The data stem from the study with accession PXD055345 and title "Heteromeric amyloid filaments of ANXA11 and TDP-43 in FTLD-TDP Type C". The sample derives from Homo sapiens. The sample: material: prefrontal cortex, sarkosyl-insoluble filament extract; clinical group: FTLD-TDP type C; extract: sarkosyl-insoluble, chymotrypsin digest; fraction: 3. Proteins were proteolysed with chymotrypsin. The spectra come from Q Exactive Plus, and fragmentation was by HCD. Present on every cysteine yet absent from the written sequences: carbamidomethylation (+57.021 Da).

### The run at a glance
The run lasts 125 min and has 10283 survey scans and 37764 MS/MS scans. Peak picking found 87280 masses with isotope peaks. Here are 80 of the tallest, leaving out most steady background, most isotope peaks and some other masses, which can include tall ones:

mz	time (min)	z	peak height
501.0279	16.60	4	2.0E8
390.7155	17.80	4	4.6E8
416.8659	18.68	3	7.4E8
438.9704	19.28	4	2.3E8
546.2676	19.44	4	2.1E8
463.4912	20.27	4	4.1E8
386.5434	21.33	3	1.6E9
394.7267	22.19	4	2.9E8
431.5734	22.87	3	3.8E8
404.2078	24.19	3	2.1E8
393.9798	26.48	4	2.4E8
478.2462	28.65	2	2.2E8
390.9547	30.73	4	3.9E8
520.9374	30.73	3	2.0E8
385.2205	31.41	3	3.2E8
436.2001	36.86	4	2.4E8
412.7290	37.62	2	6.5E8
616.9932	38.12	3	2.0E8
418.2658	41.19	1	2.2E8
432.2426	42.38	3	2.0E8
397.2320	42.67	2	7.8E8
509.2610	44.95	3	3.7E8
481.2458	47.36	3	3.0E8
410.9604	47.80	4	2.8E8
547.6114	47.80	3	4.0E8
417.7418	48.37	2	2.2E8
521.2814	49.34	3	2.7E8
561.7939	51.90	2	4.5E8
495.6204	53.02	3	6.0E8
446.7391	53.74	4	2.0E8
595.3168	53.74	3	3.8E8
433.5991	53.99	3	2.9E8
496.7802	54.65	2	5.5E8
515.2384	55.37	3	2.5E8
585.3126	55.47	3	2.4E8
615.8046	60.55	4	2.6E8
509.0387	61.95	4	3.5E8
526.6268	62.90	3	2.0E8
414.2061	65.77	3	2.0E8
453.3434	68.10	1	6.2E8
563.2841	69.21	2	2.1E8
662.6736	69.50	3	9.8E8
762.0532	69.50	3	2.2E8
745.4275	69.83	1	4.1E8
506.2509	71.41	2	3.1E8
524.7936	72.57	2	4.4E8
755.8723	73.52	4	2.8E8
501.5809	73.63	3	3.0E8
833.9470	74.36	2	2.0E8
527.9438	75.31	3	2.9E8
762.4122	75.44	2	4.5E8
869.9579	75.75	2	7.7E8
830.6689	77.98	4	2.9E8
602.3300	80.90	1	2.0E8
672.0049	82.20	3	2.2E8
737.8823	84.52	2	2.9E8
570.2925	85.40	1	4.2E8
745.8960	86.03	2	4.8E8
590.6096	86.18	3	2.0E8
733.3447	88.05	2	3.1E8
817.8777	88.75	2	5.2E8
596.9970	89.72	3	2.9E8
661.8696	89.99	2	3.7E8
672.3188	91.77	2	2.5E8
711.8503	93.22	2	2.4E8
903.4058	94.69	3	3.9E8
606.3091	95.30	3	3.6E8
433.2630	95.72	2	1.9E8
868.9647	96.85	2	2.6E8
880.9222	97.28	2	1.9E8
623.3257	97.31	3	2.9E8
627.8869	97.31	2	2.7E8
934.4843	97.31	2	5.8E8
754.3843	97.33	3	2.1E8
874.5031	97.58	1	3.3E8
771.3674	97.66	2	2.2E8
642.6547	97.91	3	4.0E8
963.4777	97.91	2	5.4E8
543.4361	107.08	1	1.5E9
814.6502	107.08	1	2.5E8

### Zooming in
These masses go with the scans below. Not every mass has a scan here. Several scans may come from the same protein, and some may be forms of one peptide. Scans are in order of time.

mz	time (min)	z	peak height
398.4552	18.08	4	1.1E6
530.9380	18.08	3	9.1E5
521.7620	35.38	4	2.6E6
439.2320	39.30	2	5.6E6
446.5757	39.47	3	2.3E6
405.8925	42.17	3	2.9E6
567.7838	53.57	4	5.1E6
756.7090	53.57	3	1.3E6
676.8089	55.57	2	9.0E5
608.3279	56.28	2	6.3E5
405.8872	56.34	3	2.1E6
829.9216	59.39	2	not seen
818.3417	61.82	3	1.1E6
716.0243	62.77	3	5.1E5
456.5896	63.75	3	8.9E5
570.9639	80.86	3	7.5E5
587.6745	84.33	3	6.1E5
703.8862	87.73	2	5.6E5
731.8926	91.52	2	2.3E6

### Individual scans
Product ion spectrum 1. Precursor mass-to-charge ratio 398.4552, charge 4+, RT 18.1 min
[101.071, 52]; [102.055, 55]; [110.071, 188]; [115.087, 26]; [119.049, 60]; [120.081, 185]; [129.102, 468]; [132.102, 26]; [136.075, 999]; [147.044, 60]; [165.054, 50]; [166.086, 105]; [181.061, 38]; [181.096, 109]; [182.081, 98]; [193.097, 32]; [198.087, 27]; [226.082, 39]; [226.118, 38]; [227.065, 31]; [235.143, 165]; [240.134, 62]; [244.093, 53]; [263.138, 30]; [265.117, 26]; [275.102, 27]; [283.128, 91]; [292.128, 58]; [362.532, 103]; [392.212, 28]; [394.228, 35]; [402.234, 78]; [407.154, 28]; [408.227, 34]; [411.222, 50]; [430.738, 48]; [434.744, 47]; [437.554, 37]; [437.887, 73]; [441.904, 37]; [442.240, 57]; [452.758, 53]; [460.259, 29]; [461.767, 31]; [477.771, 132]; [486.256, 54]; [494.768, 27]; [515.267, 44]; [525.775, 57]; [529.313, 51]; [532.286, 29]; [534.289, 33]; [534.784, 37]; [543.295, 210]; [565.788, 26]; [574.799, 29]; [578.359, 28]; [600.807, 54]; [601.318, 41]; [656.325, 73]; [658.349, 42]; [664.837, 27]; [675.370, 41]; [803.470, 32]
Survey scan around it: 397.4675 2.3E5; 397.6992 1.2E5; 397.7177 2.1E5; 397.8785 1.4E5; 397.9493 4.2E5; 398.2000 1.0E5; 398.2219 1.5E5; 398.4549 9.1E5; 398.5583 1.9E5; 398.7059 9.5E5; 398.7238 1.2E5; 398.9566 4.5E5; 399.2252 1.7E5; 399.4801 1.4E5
Peak labels:
| m/z | ion |
|---|---|
| 182.081 | y1+ +Y |
| 283.128 | y2+ +T |
| 411.222 | y3+ +K |
| 430.738 | y7++ |
| 494.768 | y8++ +Q |
| 543.295 | y9++ +P |
| 362.532 | y9+++ |
| 600.807 | y10++ +D |
| 664.837 | y11++ +Q |
| 263.138 | b2+ +VY |
| 265.117 | y2-H2O+ |
| 486.256 | y8-NH3++ |
| 534.289 | y9-H2O++ |
| 534.784 | y9-NH3++ |
| 656.325 | y11-NH3++ |
| 235.143 | a2+ |
| 226.118 | int. PQ |
| 244.093 | int. QD |
| 292.128 | int. YQ |
| 407.154 | int. YQD |
| 675.370 | int. PQGRHV |
| 101.071 | Q immonium |
| 110.071 | H immonium |
| 136.075 | Y immonium |
Possible sequences:
  VYQDPQGRHVKTY 99%

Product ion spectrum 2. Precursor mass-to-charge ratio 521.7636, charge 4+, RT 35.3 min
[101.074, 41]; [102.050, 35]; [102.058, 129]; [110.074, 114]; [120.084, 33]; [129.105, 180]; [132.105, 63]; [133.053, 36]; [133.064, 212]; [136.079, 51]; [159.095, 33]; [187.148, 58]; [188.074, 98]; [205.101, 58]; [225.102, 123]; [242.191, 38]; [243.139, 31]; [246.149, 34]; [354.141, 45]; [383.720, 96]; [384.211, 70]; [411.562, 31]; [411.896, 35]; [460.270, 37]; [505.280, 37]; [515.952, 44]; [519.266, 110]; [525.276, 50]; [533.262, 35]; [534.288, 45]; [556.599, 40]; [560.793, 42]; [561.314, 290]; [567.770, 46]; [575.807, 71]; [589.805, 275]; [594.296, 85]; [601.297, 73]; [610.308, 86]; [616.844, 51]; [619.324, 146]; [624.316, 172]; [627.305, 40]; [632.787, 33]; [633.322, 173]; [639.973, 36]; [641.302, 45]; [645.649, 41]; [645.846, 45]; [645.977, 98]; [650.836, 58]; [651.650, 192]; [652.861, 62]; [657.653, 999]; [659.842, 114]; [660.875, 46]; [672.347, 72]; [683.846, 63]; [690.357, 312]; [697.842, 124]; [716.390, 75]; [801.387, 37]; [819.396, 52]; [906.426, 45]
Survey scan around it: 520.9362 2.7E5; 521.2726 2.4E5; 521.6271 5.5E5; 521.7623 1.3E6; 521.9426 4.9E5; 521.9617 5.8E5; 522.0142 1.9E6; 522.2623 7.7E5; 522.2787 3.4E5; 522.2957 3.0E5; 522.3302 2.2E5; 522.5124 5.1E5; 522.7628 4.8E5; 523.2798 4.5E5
Peak labels:
| m/z | ion |
|---|---|
| 246.149 | y2+ +NL |
| 601.297 | y6+ |
| 819.396 | y8+ +AF |
| 659.842 | y12++ |
| 633.322 | b11++ |
| 801.387 | y8-H2O+ |
| 594.296 | y11-H2O++ |
| 650.836 | y12-H2O++ |
| 624.316 | b11-H2O++ |
| 120.084 | F immonium |
Possible sequences:
  VETSFTTLETRAFGSNPNL 30%

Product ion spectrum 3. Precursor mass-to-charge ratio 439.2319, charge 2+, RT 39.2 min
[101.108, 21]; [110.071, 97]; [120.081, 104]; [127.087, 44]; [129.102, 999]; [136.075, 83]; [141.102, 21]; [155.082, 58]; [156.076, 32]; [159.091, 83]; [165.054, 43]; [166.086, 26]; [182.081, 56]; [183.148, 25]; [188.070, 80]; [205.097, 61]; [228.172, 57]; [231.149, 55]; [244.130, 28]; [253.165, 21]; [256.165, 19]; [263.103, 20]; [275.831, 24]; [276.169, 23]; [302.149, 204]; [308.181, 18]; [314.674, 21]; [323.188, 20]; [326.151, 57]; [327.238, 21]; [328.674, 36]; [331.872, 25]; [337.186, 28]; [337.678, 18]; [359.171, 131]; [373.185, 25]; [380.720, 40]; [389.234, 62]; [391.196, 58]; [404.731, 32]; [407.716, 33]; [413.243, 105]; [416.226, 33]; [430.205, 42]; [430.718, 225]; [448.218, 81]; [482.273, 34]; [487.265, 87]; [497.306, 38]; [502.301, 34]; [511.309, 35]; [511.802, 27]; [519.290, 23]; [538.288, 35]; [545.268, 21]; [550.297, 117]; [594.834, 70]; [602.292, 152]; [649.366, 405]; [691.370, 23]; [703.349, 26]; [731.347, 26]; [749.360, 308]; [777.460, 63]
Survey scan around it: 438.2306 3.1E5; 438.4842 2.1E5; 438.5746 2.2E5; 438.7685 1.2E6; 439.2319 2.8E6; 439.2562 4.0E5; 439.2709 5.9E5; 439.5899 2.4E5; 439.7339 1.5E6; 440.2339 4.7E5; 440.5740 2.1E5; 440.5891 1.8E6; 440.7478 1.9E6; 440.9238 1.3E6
Peak labels:
| m/z | ion |
|---|---|
| 205.097 | y1+ +W |
| 302.149 | y2+ +P |
| 359.171 | y3+ +G |
| 487.265 | y4+ +K |
| 602.292 | y5+ +D |
| 749.360 | y6+ +F |
| 276.169 | b2+ +KF |
| 391.196 | b3+ +D |
| 519.290 | b4+ +K |
| 337.186 | b6++ +GP |
| 731.347 | y6-H2O+ |
| 373.185 | b3-H2O+ |
| 328.674 | b6-NH3++ |
| 101.108 | a1+ |
| 430.718 | prec-NH3++ |
| 448.218 | int. FDKG |
| 120.081 | F immonium |
| 159.091 | W immonium |
Possible sequences:
  KFDKGPW 99%

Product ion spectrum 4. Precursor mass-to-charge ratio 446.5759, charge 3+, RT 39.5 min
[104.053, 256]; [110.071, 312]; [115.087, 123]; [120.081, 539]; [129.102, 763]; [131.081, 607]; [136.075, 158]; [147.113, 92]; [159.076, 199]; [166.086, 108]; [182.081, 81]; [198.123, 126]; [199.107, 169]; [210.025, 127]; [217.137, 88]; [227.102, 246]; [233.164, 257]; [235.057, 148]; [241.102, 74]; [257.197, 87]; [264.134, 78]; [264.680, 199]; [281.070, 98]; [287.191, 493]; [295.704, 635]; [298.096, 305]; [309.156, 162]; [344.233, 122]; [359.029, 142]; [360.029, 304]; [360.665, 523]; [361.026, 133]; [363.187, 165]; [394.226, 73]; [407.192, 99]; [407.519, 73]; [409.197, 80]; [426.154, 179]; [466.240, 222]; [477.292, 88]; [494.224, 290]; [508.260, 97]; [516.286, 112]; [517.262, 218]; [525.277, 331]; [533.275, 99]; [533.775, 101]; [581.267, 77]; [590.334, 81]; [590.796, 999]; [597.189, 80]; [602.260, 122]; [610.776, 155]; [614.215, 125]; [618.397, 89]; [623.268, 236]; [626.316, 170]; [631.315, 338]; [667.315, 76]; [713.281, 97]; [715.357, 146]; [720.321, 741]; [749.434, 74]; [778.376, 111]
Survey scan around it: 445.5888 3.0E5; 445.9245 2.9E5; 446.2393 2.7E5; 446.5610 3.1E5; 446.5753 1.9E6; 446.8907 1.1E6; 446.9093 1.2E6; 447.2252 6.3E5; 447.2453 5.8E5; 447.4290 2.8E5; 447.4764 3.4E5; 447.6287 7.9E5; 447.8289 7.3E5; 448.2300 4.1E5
Peak labels:
| m/z | ion |
|---|---|
| 147.113 | y1+ +K |
| 363.187 | y3+ +SE |
| 494.224 | y4+ +M |
| 623.268 | y5+ +E |
| 720.321 | y6+ +P |
| 360.665 | y6++ |
| 257.197 | b2+ +KK |
| 129.102 | b2++ |
| 618.397 | b5+ +TFL |
| 104.053 | M immonium |
| 120.081 | F immonium |
Possible sequences:
  KKTFLPEMSEK 99%

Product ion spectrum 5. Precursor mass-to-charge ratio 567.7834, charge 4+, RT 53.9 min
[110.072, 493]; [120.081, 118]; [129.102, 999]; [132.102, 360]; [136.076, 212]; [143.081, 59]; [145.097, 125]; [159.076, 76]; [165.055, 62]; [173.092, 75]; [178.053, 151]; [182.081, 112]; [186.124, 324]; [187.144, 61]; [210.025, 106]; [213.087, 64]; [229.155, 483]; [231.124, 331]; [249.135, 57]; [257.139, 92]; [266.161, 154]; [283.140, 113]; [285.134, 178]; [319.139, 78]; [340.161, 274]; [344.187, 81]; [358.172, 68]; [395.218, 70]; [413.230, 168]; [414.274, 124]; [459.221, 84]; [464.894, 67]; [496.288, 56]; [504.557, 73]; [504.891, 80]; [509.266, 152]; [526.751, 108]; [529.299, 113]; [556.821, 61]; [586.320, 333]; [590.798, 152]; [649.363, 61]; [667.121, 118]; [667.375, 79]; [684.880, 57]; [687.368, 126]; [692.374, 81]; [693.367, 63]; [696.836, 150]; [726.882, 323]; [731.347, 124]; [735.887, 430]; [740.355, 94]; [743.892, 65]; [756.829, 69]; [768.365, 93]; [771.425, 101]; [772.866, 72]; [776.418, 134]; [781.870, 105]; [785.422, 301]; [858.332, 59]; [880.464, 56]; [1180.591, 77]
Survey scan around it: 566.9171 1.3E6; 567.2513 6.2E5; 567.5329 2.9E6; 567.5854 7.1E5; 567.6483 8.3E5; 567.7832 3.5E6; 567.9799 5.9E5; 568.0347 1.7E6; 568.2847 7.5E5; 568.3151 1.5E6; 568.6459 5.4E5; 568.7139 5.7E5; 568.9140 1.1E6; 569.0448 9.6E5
Peak labels:
| m/z | ion |
|---|---|
| 132.102 | y1+ +L |
| 229.155 | y2+ +P |
| 414.274 | y4+ +GK |
| 529.299 | y5+ +D |
| 586.320 | y6+ +G |
| 687.368 | y7+ +T |
| 344.187 | y7++ |
| 266.161 | b2+ +KH |
| 413.230 | b3+ +F |
| 880.464 | b8+ |
| 509.266 | b9++ +H |
| 1180.591 | b10+ +Y |
| 590.798 | b10++ |
| 696.836 | b12++ +PD |
| 464.894 | b12+++ |
| 740.355 | b13++ +S |
| 249.135 | b2-NH3+ |
| 395.218 | b3-H2O+ |
| 731.347 | b13-H2O++ |
| 781.870 | b14-H2O++ |
| 358.172 | int. GDGK |
| 110.072 | H immonium |
| 120.081 | F immonium |
| 136.076 | Y immonium |
Possible sequences:
  KHFPEAGIHYPDSTTGDGKPL isolated at M+1 99%

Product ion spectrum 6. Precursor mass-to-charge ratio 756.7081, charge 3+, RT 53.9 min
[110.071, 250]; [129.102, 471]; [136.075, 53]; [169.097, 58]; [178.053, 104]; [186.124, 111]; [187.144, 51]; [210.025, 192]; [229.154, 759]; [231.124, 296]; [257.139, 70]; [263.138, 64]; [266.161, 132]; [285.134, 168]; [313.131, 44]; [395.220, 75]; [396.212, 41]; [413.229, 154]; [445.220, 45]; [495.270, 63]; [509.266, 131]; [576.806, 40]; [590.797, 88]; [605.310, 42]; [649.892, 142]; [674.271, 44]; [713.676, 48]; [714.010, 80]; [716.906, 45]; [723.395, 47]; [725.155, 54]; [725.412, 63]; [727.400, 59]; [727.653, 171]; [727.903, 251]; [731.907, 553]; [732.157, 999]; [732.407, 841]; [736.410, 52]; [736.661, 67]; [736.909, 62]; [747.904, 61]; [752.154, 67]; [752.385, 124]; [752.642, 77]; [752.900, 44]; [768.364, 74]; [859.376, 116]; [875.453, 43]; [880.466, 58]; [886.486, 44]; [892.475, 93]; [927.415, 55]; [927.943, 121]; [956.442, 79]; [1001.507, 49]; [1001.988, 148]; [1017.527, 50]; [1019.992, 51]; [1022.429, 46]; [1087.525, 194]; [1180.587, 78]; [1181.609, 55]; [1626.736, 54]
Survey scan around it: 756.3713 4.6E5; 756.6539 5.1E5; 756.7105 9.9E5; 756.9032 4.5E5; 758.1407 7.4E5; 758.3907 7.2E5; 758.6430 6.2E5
Peak labels:
| m/z | ion |
|---|---|
| 229.154 | y2+ +PL |
| 875.453 | y9+ |
| 1087.525 | y11+ +PD |
| 927.943 | y18++ |
| 713.676 | y20+++ +HF |
| 266.161 | b2+ +KH |
| 413.229 | b3+ +F |
| 880.466 | b8+ |
| 1017.527 | b9+ +H |
| 509.266 | b9++ |
| 1180.587 | b10+ +Y |
| 590.797 | b10++ |
| 1019.992 | b19++ |
| 395.220 | b3-H2O+ |
| 110.071 | H immonium |
| 136.075 | Y immonium |
| 714.010 | y20+++ iso1 |
Possible sequences:
  KHFPEAGIHYPDSTTGDGKPL isolated at M+1 90%

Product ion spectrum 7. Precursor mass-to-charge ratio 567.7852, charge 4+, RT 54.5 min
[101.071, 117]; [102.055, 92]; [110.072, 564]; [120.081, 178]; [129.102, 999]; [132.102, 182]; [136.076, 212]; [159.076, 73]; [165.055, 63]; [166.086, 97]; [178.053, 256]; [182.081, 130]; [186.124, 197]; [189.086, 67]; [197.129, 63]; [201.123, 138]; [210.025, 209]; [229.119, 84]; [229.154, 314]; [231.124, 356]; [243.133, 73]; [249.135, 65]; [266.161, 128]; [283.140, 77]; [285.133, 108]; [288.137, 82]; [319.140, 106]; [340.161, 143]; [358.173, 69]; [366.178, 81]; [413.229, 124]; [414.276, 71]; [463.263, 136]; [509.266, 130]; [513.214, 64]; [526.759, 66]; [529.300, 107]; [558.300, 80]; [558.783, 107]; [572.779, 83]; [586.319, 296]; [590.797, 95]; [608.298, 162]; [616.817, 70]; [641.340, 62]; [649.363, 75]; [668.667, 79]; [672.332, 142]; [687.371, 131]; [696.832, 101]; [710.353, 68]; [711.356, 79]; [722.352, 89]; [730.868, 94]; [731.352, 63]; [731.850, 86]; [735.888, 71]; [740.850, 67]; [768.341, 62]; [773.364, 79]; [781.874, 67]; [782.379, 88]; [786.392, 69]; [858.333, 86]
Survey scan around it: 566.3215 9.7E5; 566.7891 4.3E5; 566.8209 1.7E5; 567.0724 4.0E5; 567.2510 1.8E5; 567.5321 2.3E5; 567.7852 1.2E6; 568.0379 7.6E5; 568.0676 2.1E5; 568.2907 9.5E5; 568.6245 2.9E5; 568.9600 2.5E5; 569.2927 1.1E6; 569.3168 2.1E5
Peak labels:
| m/z | ion |
|---|---|
| 132.102 | y1+ +L |
| 229.154 | y2+ +P |
| 529.300 | y5+ +DGK |
| 586.319 | y6+ +G |
| 687.371 | y7+ +T |
| 266.161 | b2+ +KH |
| 413.229 | b3+ +F |
| 509.266 | b9++ |
| 590.797 | b10++ +Y |
| 696.832 | b12++ +PD |
| 249.135 | b2-NH3+ |
| 731.352 | b13-H2O++ |
| 781.874 | b14-H2O++ |
| 358.173 | int. GDGK |
| 102.055 | E immonium |
| 110.072 | H immonium |
| 120.081 | F immonium |
| 136.076 | Y immonium |
| 731.850 | b13-H2O++ iso1 |
| 782.379 | b14-H2O++ iso1 |
Possible sequences:
  KHFPEAGIHYPDSTTGDGKPL isolated at M+1 99%

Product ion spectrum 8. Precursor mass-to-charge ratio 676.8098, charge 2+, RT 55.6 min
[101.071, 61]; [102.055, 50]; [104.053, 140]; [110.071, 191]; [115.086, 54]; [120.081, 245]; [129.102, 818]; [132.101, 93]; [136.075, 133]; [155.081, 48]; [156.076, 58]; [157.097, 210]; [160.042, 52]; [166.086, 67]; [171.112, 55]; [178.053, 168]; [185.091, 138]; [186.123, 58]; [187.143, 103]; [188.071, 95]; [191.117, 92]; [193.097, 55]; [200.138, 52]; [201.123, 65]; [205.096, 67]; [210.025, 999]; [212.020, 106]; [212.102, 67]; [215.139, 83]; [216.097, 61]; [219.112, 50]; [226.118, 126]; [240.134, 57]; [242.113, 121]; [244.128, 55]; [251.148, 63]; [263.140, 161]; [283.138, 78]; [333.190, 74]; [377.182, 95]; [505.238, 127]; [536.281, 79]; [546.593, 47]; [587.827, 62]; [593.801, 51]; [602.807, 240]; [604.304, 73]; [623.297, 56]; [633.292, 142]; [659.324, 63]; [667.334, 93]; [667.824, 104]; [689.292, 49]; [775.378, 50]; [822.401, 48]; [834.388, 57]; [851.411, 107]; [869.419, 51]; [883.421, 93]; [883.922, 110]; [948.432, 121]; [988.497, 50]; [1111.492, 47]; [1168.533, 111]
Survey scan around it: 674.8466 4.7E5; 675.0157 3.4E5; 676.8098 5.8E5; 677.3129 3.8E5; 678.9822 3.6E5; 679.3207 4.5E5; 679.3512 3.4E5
Peak labels:
| m/z | ion |
|---|---|
| 205.096 | y1+ +W |
| 333.190 | y2+ +K |
| 505.238 | y4+ +GD |
| 604.304 | y5+ +V |
| 834.388 | y7+ +TE |
| 948.432 | y8+ +N |
| 1111.492 | y9+ +Y |
| 1168.533 | y10+ +G |
| 633.292 | y11++ +P |
| 185.091 | b2+ +SP |
| 242.113 | b3+ +G |
| 157.097 | a2+ |
| 102.055 | E immonium |
| 136.075 | Y immonium |
Possible sequences:
  SPGYNTEVGDKW 99%

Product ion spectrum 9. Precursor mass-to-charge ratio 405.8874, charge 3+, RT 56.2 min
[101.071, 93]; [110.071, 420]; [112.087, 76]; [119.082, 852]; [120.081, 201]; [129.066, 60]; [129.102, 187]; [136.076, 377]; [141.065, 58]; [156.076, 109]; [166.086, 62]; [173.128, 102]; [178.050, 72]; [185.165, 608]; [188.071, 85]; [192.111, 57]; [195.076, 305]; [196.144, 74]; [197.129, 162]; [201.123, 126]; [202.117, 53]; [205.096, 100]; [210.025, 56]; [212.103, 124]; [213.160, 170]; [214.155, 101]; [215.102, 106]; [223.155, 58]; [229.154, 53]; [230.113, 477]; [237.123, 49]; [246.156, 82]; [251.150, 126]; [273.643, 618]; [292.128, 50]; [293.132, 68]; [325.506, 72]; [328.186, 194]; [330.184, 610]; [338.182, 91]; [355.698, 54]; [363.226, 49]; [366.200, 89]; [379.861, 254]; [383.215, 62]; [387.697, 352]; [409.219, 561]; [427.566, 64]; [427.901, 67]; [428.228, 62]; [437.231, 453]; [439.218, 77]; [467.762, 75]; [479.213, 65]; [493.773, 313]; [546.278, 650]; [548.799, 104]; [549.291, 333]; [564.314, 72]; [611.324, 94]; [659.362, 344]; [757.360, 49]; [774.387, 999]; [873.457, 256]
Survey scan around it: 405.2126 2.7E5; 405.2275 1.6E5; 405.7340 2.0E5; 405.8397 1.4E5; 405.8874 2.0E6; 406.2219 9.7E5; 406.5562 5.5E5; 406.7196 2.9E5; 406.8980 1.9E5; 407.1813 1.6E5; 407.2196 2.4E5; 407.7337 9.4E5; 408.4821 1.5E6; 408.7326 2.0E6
Peak labels:
| m/z | ion |
|---|---|
| 338.182 | y2+ +RY |
| 409.219 | y3+ +A |
| 546.278 | y4+ +H |
| 273.643 | y4++ |
| 659.362 | y5+ +L |
| 330.184 | y5++ |
| 774.387 | y6+ +D |
| 387.697 | y6++ |
| 873.457 | y7+ +V |
| 437.231 | y7++ |
| 493.773 | y8++ +L |
| 230.113 | b2+ +TQ |
| 757.360 | y6-NH3+ |
| 428.228 | y7-H2O++ |
| 548.799 | y9-H2O++ |
| 549.291 | y9-NH3++ |
| 212.103 | b2-H2O+ |
| 202.117 | a2+ |
| 185.165 | int. LV-CO |
| 213.160 | int. LV |
| 215.102 | int. VD |
| 223.155 | int. LH-CO |
| 251.150 | int. LH |
| 328.186 | int. LVD |
| 101.071 | Q immonium |
| 110.071 | H immonium |
| 112.087 | R-NH3 immonium |
| 136.076 | Y immonium |
Possible sequences:
  TQLVDLHARY 99%

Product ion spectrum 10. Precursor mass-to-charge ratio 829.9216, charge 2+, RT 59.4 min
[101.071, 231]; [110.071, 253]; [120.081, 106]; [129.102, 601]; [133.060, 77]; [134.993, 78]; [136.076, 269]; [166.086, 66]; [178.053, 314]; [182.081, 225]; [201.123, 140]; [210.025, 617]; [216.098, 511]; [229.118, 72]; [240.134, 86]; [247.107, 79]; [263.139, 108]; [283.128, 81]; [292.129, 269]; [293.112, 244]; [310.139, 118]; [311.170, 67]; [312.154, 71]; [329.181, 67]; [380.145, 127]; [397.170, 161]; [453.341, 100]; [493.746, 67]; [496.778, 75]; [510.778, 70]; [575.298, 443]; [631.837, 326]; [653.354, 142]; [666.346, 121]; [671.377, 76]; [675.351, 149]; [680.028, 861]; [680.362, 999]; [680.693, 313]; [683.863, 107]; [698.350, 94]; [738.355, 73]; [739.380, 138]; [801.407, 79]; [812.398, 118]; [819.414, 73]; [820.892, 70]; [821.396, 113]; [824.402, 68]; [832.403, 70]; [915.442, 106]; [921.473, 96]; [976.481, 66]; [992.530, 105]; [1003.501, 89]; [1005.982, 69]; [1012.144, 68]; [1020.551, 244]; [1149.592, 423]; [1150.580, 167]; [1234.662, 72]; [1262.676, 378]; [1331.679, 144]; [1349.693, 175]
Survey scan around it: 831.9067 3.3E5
Peak labels:
| m/z | ion |
|---|---|
| 182.081 | y1+ +Y |
| 310.139 | y2+ +Q |
| 397.170 | y3+ +S |
| 738.355 | y6+ +VEL |
| 671.377 | b6+ |
| 921.473 | b8+ +SY |
| 1020.551 | b9+ +V |
| 510.778 | b9++ |
| 1149.592 | b10+ +E |
| 575.298 | b10++ |
| 1262.676 | b11+ +L |
| 631.837 | b11++ |
| 1349.693 | b12+ +S |
| 675.351 | b12++ |
| 739.380 | b13++ +Q |
| 292.129 | y2-H2O+ |
| 293.112 | y2-NH3+ |
| 380.145 | y3-NH3+ |
| 1003.501 | b9-NH3+ |
| 1331.679 | b12-H2O+ |
| 666.346 | b12-H2O++ |
| 821.396 | prec-NH3++ |
| 311.170 | int. LSQ-H2O |
| 329.181 | int. LSQ |
| 101.071 | Q immonium |
| 136.076 | Y immonium |
Possible sequences:
  KALRSDSYVELSQY 99%

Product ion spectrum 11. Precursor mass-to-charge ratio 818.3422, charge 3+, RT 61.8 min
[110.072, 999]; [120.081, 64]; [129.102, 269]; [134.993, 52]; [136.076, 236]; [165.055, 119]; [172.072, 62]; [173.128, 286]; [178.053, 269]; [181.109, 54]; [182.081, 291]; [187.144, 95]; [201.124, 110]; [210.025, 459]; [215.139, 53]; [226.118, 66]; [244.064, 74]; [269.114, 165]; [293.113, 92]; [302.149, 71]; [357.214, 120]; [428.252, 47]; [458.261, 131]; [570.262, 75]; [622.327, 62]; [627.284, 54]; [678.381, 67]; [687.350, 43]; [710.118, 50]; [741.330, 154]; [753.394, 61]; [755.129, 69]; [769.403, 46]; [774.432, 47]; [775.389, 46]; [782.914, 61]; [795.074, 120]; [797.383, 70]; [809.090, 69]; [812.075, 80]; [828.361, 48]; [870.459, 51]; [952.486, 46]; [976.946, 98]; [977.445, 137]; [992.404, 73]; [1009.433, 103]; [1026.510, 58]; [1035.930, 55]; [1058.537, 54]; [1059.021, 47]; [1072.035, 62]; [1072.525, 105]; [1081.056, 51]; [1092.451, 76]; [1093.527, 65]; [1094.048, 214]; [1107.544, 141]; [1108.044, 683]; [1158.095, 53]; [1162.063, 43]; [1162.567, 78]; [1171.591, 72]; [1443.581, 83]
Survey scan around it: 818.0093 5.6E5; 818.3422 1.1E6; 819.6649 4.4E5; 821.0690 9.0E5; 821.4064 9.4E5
Peak labels:
| m/z | ion |
|---|---|
| 182.081 | y1+ +Y |
| 269.114 | y2+ +S |
| 1009.433 | y9+ |
| 172.072 | b2+ +NG |
| 1443.581 | b12+ |
| 1092.451 | b19++ |
| 992.404 | y9-NH3+ |
| 120.081 | F immonium |
| 136.076 | Y immonium |
Possible sequences:
  NGNCSLEKFYDDPRSNDGNSY isolated at M+1 60%

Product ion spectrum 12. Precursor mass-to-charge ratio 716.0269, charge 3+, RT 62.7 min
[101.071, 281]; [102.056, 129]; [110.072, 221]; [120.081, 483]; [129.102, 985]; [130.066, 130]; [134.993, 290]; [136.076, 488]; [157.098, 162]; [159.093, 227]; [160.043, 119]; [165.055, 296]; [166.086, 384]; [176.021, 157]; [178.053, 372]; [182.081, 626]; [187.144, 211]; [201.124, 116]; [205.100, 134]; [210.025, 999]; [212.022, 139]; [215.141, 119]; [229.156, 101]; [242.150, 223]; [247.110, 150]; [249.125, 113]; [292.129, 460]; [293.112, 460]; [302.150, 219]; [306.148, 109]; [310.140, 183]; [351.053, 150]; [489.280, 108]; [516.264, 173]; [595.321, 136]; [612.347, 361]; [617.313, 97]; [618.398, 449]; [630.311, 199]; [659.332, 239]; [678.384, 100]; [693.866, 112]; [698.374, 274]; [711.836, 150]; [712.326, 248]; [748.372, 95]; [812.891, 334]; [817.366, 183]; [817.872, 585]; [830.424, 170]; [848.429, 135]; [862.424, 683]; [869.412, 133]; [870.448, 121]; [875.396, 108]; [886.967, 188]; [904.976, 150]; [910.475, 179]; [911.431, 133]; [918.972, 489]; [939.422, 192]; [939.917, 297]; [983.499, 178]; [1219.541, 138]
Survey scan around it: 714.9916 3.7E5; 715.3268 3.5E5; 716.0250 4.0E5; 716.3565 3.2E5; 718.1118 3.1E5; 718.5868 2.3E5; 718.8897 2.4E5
Peak labels:
| m/z | ion |
|---|---|
| 182.081 | y1+ +Y |
| 310.140 | y2+ +Q |
| 129.102 | b2++ +KK |
| 618.398 | b5+ +TFL |
| 748.372 | b12++ |
| 812.891 | b13++ +E |
| 862.424 | b14++ +V |
| 918.972 | b15++ +L |
| 292.129 | y2-H2O+ |
| 293.112 | y2-NH3+ |
| 101.071 | Q immonium |
| 102.056 | E immonium |
| 120.081 | F immonium |
| 136.076 | Y immonium |
Possible sequences:
  KKTFLPEM[Oxidation]SEKCEVLQY 90%

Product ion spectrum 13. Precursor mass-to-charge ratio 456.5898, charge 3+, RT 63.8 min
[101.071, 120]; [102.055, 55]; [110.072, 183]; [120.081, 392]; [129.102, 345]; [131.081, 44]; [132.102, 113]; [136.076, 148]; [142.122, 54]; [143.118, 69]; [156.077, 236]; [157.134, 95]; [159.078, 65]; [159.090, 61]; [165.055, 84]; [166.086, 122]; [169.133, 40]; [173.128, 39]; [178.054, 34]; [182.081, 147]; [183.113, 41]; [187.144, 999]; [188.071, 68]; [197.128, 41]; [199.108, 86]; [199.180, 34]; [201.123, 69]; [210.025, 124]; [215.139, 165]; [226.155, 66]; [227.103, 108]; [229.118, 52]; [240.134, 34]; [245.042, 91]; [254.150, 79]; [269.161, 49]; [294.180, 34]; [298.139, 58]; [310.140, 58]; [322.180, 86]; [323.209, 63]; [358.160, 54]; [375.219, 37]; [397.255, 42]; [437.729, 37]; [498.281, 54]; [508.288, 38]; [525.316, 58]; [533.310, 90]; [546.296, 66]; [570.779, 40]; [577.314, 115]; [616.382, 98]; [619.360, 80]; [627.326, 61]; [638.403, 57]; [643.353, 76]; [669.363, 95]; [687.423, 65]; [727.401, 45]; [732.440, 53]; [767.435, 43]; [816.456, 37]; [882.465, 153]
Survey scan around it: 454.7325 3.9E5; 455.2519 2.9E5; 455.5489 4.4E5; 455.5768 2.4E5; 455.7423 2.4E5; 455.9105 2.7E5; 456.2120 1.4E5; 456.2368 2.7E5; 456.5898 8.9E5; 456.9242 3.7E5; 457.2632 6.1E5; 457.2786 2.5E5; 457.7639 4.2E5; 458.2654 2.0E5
Peak labels:
| m/z | ion |
|---|---|
| 156.077 | y1+ +H |
| 269.161 | y2+ +L |
| 397.255 | y3+ +K |
| 525.316 | y4+ +Q |
| 638.403 | y5+ +I |
| 767.435 | y6+ +E |
| 882.465 | y7+ +D |
| 498.281 | y8++ +I |
| 577.314 | y10++ +GT |
| 215.139 | b2+ +TI |
| 508.288 | y4-NH3+ |
| 375.219 | y6-H2O++ |
| 197.128 | b2-H2O+ |
| 254.150 | b3-H2O+ |
| 187.144 | a2+ |
| 358.160 | int. IDE |
| 101.071 | Q immonium |
| 102.055 | E immonium |
| 110.072 | H immonium |
Possible sequences:
  TIGTIDEIQKLH 99%

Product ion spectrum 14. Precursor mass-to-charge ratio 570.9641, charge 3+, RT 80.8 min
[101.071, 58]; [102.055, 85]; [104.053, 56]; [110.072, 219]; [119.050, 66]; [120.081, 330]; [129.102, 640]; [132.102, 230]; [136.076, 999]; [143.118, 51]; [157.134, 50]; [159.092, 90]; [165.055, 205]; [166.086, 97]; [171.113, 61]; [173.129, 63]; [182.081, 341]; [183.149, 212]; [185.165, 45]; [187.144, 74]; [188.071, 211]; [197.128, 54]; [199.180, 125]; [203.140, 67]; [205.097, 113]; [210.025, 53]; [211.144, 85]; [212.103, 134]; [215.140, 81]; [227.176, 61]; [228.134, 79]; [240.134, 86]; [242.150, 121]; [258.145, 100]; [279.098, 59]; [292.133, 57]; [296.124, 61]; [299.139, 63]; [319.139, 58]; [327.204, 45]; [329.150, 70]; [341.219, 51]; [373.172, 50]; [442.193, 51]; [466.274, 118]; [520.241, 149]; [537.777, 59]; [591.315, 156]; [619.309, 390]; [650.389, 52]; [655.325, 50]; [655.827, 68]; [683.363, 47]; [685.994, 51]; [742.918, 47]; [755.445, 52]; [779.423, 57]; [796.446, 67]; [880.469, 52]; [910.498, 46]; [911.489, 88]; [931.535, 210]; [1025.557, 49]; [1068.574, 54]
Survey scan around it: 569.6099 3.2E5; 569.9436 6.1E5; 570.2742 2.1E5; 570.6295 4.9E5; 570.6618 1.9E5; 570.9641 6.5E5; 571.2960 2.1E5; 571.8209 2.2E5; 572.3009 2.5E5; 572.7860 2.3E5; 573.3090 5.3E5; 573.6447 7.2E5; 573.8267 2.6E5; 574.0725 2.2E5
Peak labels:
| m/z | ion |
|---|---|
| 182.081 | y1+ +Y |
| 296.124 | y2+ +N |
| 650.389 | y5+ +KIL |
| 779.423 | y6+ +E |
| 258.145 | b2+ +KE |
| 373.172 | b3+ +D |
| 520.241 | b4+ +F |
| 619.309 | b5+ +V |
| 279.098 | y2-NH3+ |
| 537.777 | y9-NH3++ |
| 240.134 | b2-H2O+ |
| 591.315 | a5+ |
| 341.219 | int. ILN |
| 442.193 | int. PNTE |
| 102.055 | E immonium |
| 120.081 | F immonium |
| 136.076 | Y immonium |
Possible sequences:
  KEDFVPNTEKILNY isolated at M+1 99%

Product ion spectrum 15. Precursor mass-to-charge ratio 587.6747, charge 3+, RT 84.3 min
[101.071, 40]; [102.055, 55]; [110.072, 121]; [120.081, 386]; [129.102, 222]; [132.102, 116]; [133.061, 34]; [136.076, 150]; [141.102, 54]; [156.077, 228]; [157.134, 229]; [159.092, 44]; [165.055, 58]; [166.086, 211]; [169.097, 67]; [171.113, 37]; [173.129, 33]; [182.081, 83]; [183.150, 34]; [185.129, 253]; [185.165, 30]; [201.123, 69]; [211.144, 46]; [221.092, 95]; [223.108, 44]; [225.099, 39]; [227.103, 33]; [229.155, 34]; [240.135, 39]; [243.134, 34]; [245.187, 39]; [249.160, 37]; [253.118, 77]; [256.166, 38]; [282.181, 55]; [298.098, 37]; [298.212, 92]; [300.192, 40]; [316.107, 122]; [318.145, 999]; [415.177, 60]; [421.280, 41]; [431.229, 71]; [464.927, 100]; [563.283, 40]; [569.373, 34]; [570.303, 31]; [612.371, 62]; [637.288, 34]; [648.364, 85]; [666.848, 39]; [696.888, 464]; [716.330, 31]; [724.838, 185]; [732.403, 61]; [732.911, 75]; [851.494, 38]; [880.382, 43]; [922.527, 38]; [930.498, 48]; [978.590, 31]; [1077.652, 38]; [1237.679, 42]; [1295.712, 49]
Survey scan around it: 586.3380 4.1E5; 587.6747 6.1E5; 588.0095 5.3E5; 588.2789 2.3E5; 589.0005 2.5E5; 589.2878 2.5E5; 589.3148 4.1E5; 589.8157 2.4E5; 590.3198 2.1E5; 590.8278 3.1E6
Peak labels:
| m/z | ion |
|---|---|
| 156.077 | y1+ +H |
| 316.107 | y2+ +C |
| 415.177 | y3+ +V |
| 716.330 | y6+ +STI |
| 1295.712 | y11+ |
| 648.364 | y11++ |
| 696.888 | y12++ +P |
| 732.403 | y13++ +A |
| 185.129 | b2+ +LA |
| 298.212 | b3+ +I |
| 298.098 | y2-H2O+ |
| 157.134 | a2+ |
| 256.166 | int. AIA |
| 282.181 | int. IAP |
| 421.280 | int. PPII |
| 101.071 | Q immonium |
| 110.072 | H immonium |
Possible sequences:
  LAIAPPIIKQSTIVCH 99%

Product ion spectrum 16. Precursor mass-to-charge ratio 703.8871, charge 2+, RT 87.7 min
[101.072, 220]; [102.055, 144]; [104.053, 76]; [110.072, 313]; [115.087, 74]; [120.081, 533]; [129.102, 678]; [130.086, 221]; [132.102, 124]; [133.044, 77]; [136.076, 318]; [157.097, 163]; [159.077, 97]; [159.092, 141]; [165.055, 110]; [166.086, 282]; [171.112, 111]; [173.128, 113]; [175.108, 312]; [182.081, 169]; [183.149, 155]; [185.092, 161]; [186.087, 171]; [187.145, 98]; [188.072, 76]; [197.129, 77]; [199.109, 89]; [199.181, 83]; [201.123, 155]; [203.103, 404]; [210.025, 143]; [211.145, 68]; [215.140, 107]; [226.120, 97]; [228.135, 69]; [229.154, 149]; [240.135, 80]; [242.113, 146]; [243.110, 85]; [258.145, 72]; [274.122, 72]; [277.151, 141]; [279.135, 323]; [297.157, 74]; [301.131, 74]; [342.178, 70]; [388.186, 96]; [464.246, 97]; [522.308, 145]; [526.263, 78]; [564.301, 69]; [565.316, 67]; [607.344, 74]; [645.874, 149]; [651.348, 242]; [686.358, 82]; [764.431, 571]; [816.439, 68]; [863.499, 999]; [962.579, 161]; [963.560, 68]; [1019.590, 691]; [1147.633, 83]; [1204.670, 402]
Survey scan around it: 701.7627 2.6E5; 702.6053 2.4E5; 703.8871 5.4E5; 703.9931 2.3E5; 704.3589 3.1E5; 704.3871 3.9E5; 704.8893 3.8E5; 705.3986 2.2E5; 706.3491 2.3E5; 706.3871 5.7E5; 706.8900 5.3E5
Peak labels:
| m/z | ion |
|---|---|
| 166.086 | y1+ +F |
| 522.308 | y4+ +RSI |
| 651.348 | y5+ +E |
| 764.431 | y6+ +L |
| 863.499 | y7+ +V |
| 1019.590 | y9+ +GV |
| 1204.670 | y11+ +GQ |
| 203.103 | b2+ +TT |
| 388.186 | b4+ +GQ |
| 185.092 | b2-H2O+ |
| 242.113 | b3-H2O+ |
| 526.263 | b6-H2O+ |
| 175.108 | a2+ |
| 129.102 | int. GV-CO |
| 157.097 | int. GV |
| 159.077 | int. TG |
| 173.128 | int. SI-CO |
| 186.087 | int. GQ |
| 201.123 | int. SI |
| 243.110 | int. GQG |
| 342.178 | int. GQGV |
| 101.072 | Q immonium |
| 102.055 | E immonium |
| 120.081 | F immonium |
Possible sequences:
  TTGQGVVLERSIF 99%

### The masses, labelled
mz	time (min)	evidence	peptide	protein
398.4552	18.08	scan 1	VYQDPQGRHVKTY	DDB1
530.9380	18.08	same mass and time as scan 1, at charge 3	VYQDPQGRHVKTY	DDB1
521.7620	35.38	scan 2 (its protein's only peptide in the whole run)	VETSFTTLETRAFGSNPNL (only a guess)	CPN2, if the peptide is right (rests on one peptide)
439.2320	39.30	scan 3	KFDKGPW	NDUFA10
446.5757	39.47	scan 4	KKTFLPEMSEK	NDUFA10
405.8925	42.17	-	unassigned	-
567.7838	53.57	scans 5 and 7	KHFPEAGIHYPDSTTGDGKPL isolated at M+1	NDUFA10
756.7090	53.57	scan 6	KHFPEAGIHYPDSTTGDGKPL isolated at M+1	NDUFA10
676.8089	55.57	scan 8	SPGYNTEVGDKW	NDUFA10
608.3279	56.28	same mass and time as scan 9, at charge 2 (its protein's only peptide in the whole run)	TQLVDLHARY	GPX4 (rests on one peptide)
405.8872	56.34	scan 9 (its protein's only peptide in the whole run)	TQLVDLHARY	GPX4 (rests on one peptide)
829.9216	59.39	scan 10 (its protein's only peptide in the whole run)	KALRSDSYVELSQY	NCBP2 (rests on one peptide)
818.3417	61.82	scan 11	NGNCSLEKFYDDPRSNDGNSY isolated at M+1 (uncertain)	NDUFA10, if the peptide is right
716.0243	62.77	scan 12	KKTFLPEM[Oxidation]SEKCEVLQY	NDUFA10
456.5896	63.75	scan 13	TIGTIDEIQKLH	DDB1
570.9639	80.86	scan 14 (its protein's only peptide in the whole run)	KEDFVPNTEKILNY isolated at M+1	SMIM26 (rests on one peptide)
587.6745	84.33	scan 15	LAIAPPIIKQSTIVCH	DDB1
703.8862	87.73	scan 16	TTGQGVVLERSIF	NDUFA10
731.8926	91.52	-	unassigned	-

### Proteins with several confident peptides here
- Scans 1, 13 and 15: 3 peptides of DNA damage-binding protein 1 (DDB1, Q16531). These scans cover residues 181-193, 246-261 and 700-711 of its 1140 residues.
- Scans 3, 4, 5, 6, 7, 8, 12 and 16: 6 peptides of NADH dehydrogenase [ubiquinone] 1 alpha subcomplex subunit 10, mitochondrial (NDUFA10, O95299). These scans cover residues 84-104, 152-164, 242-258, 277-283 and 340-351 of its 355 residues. Scan 11 may belong here too.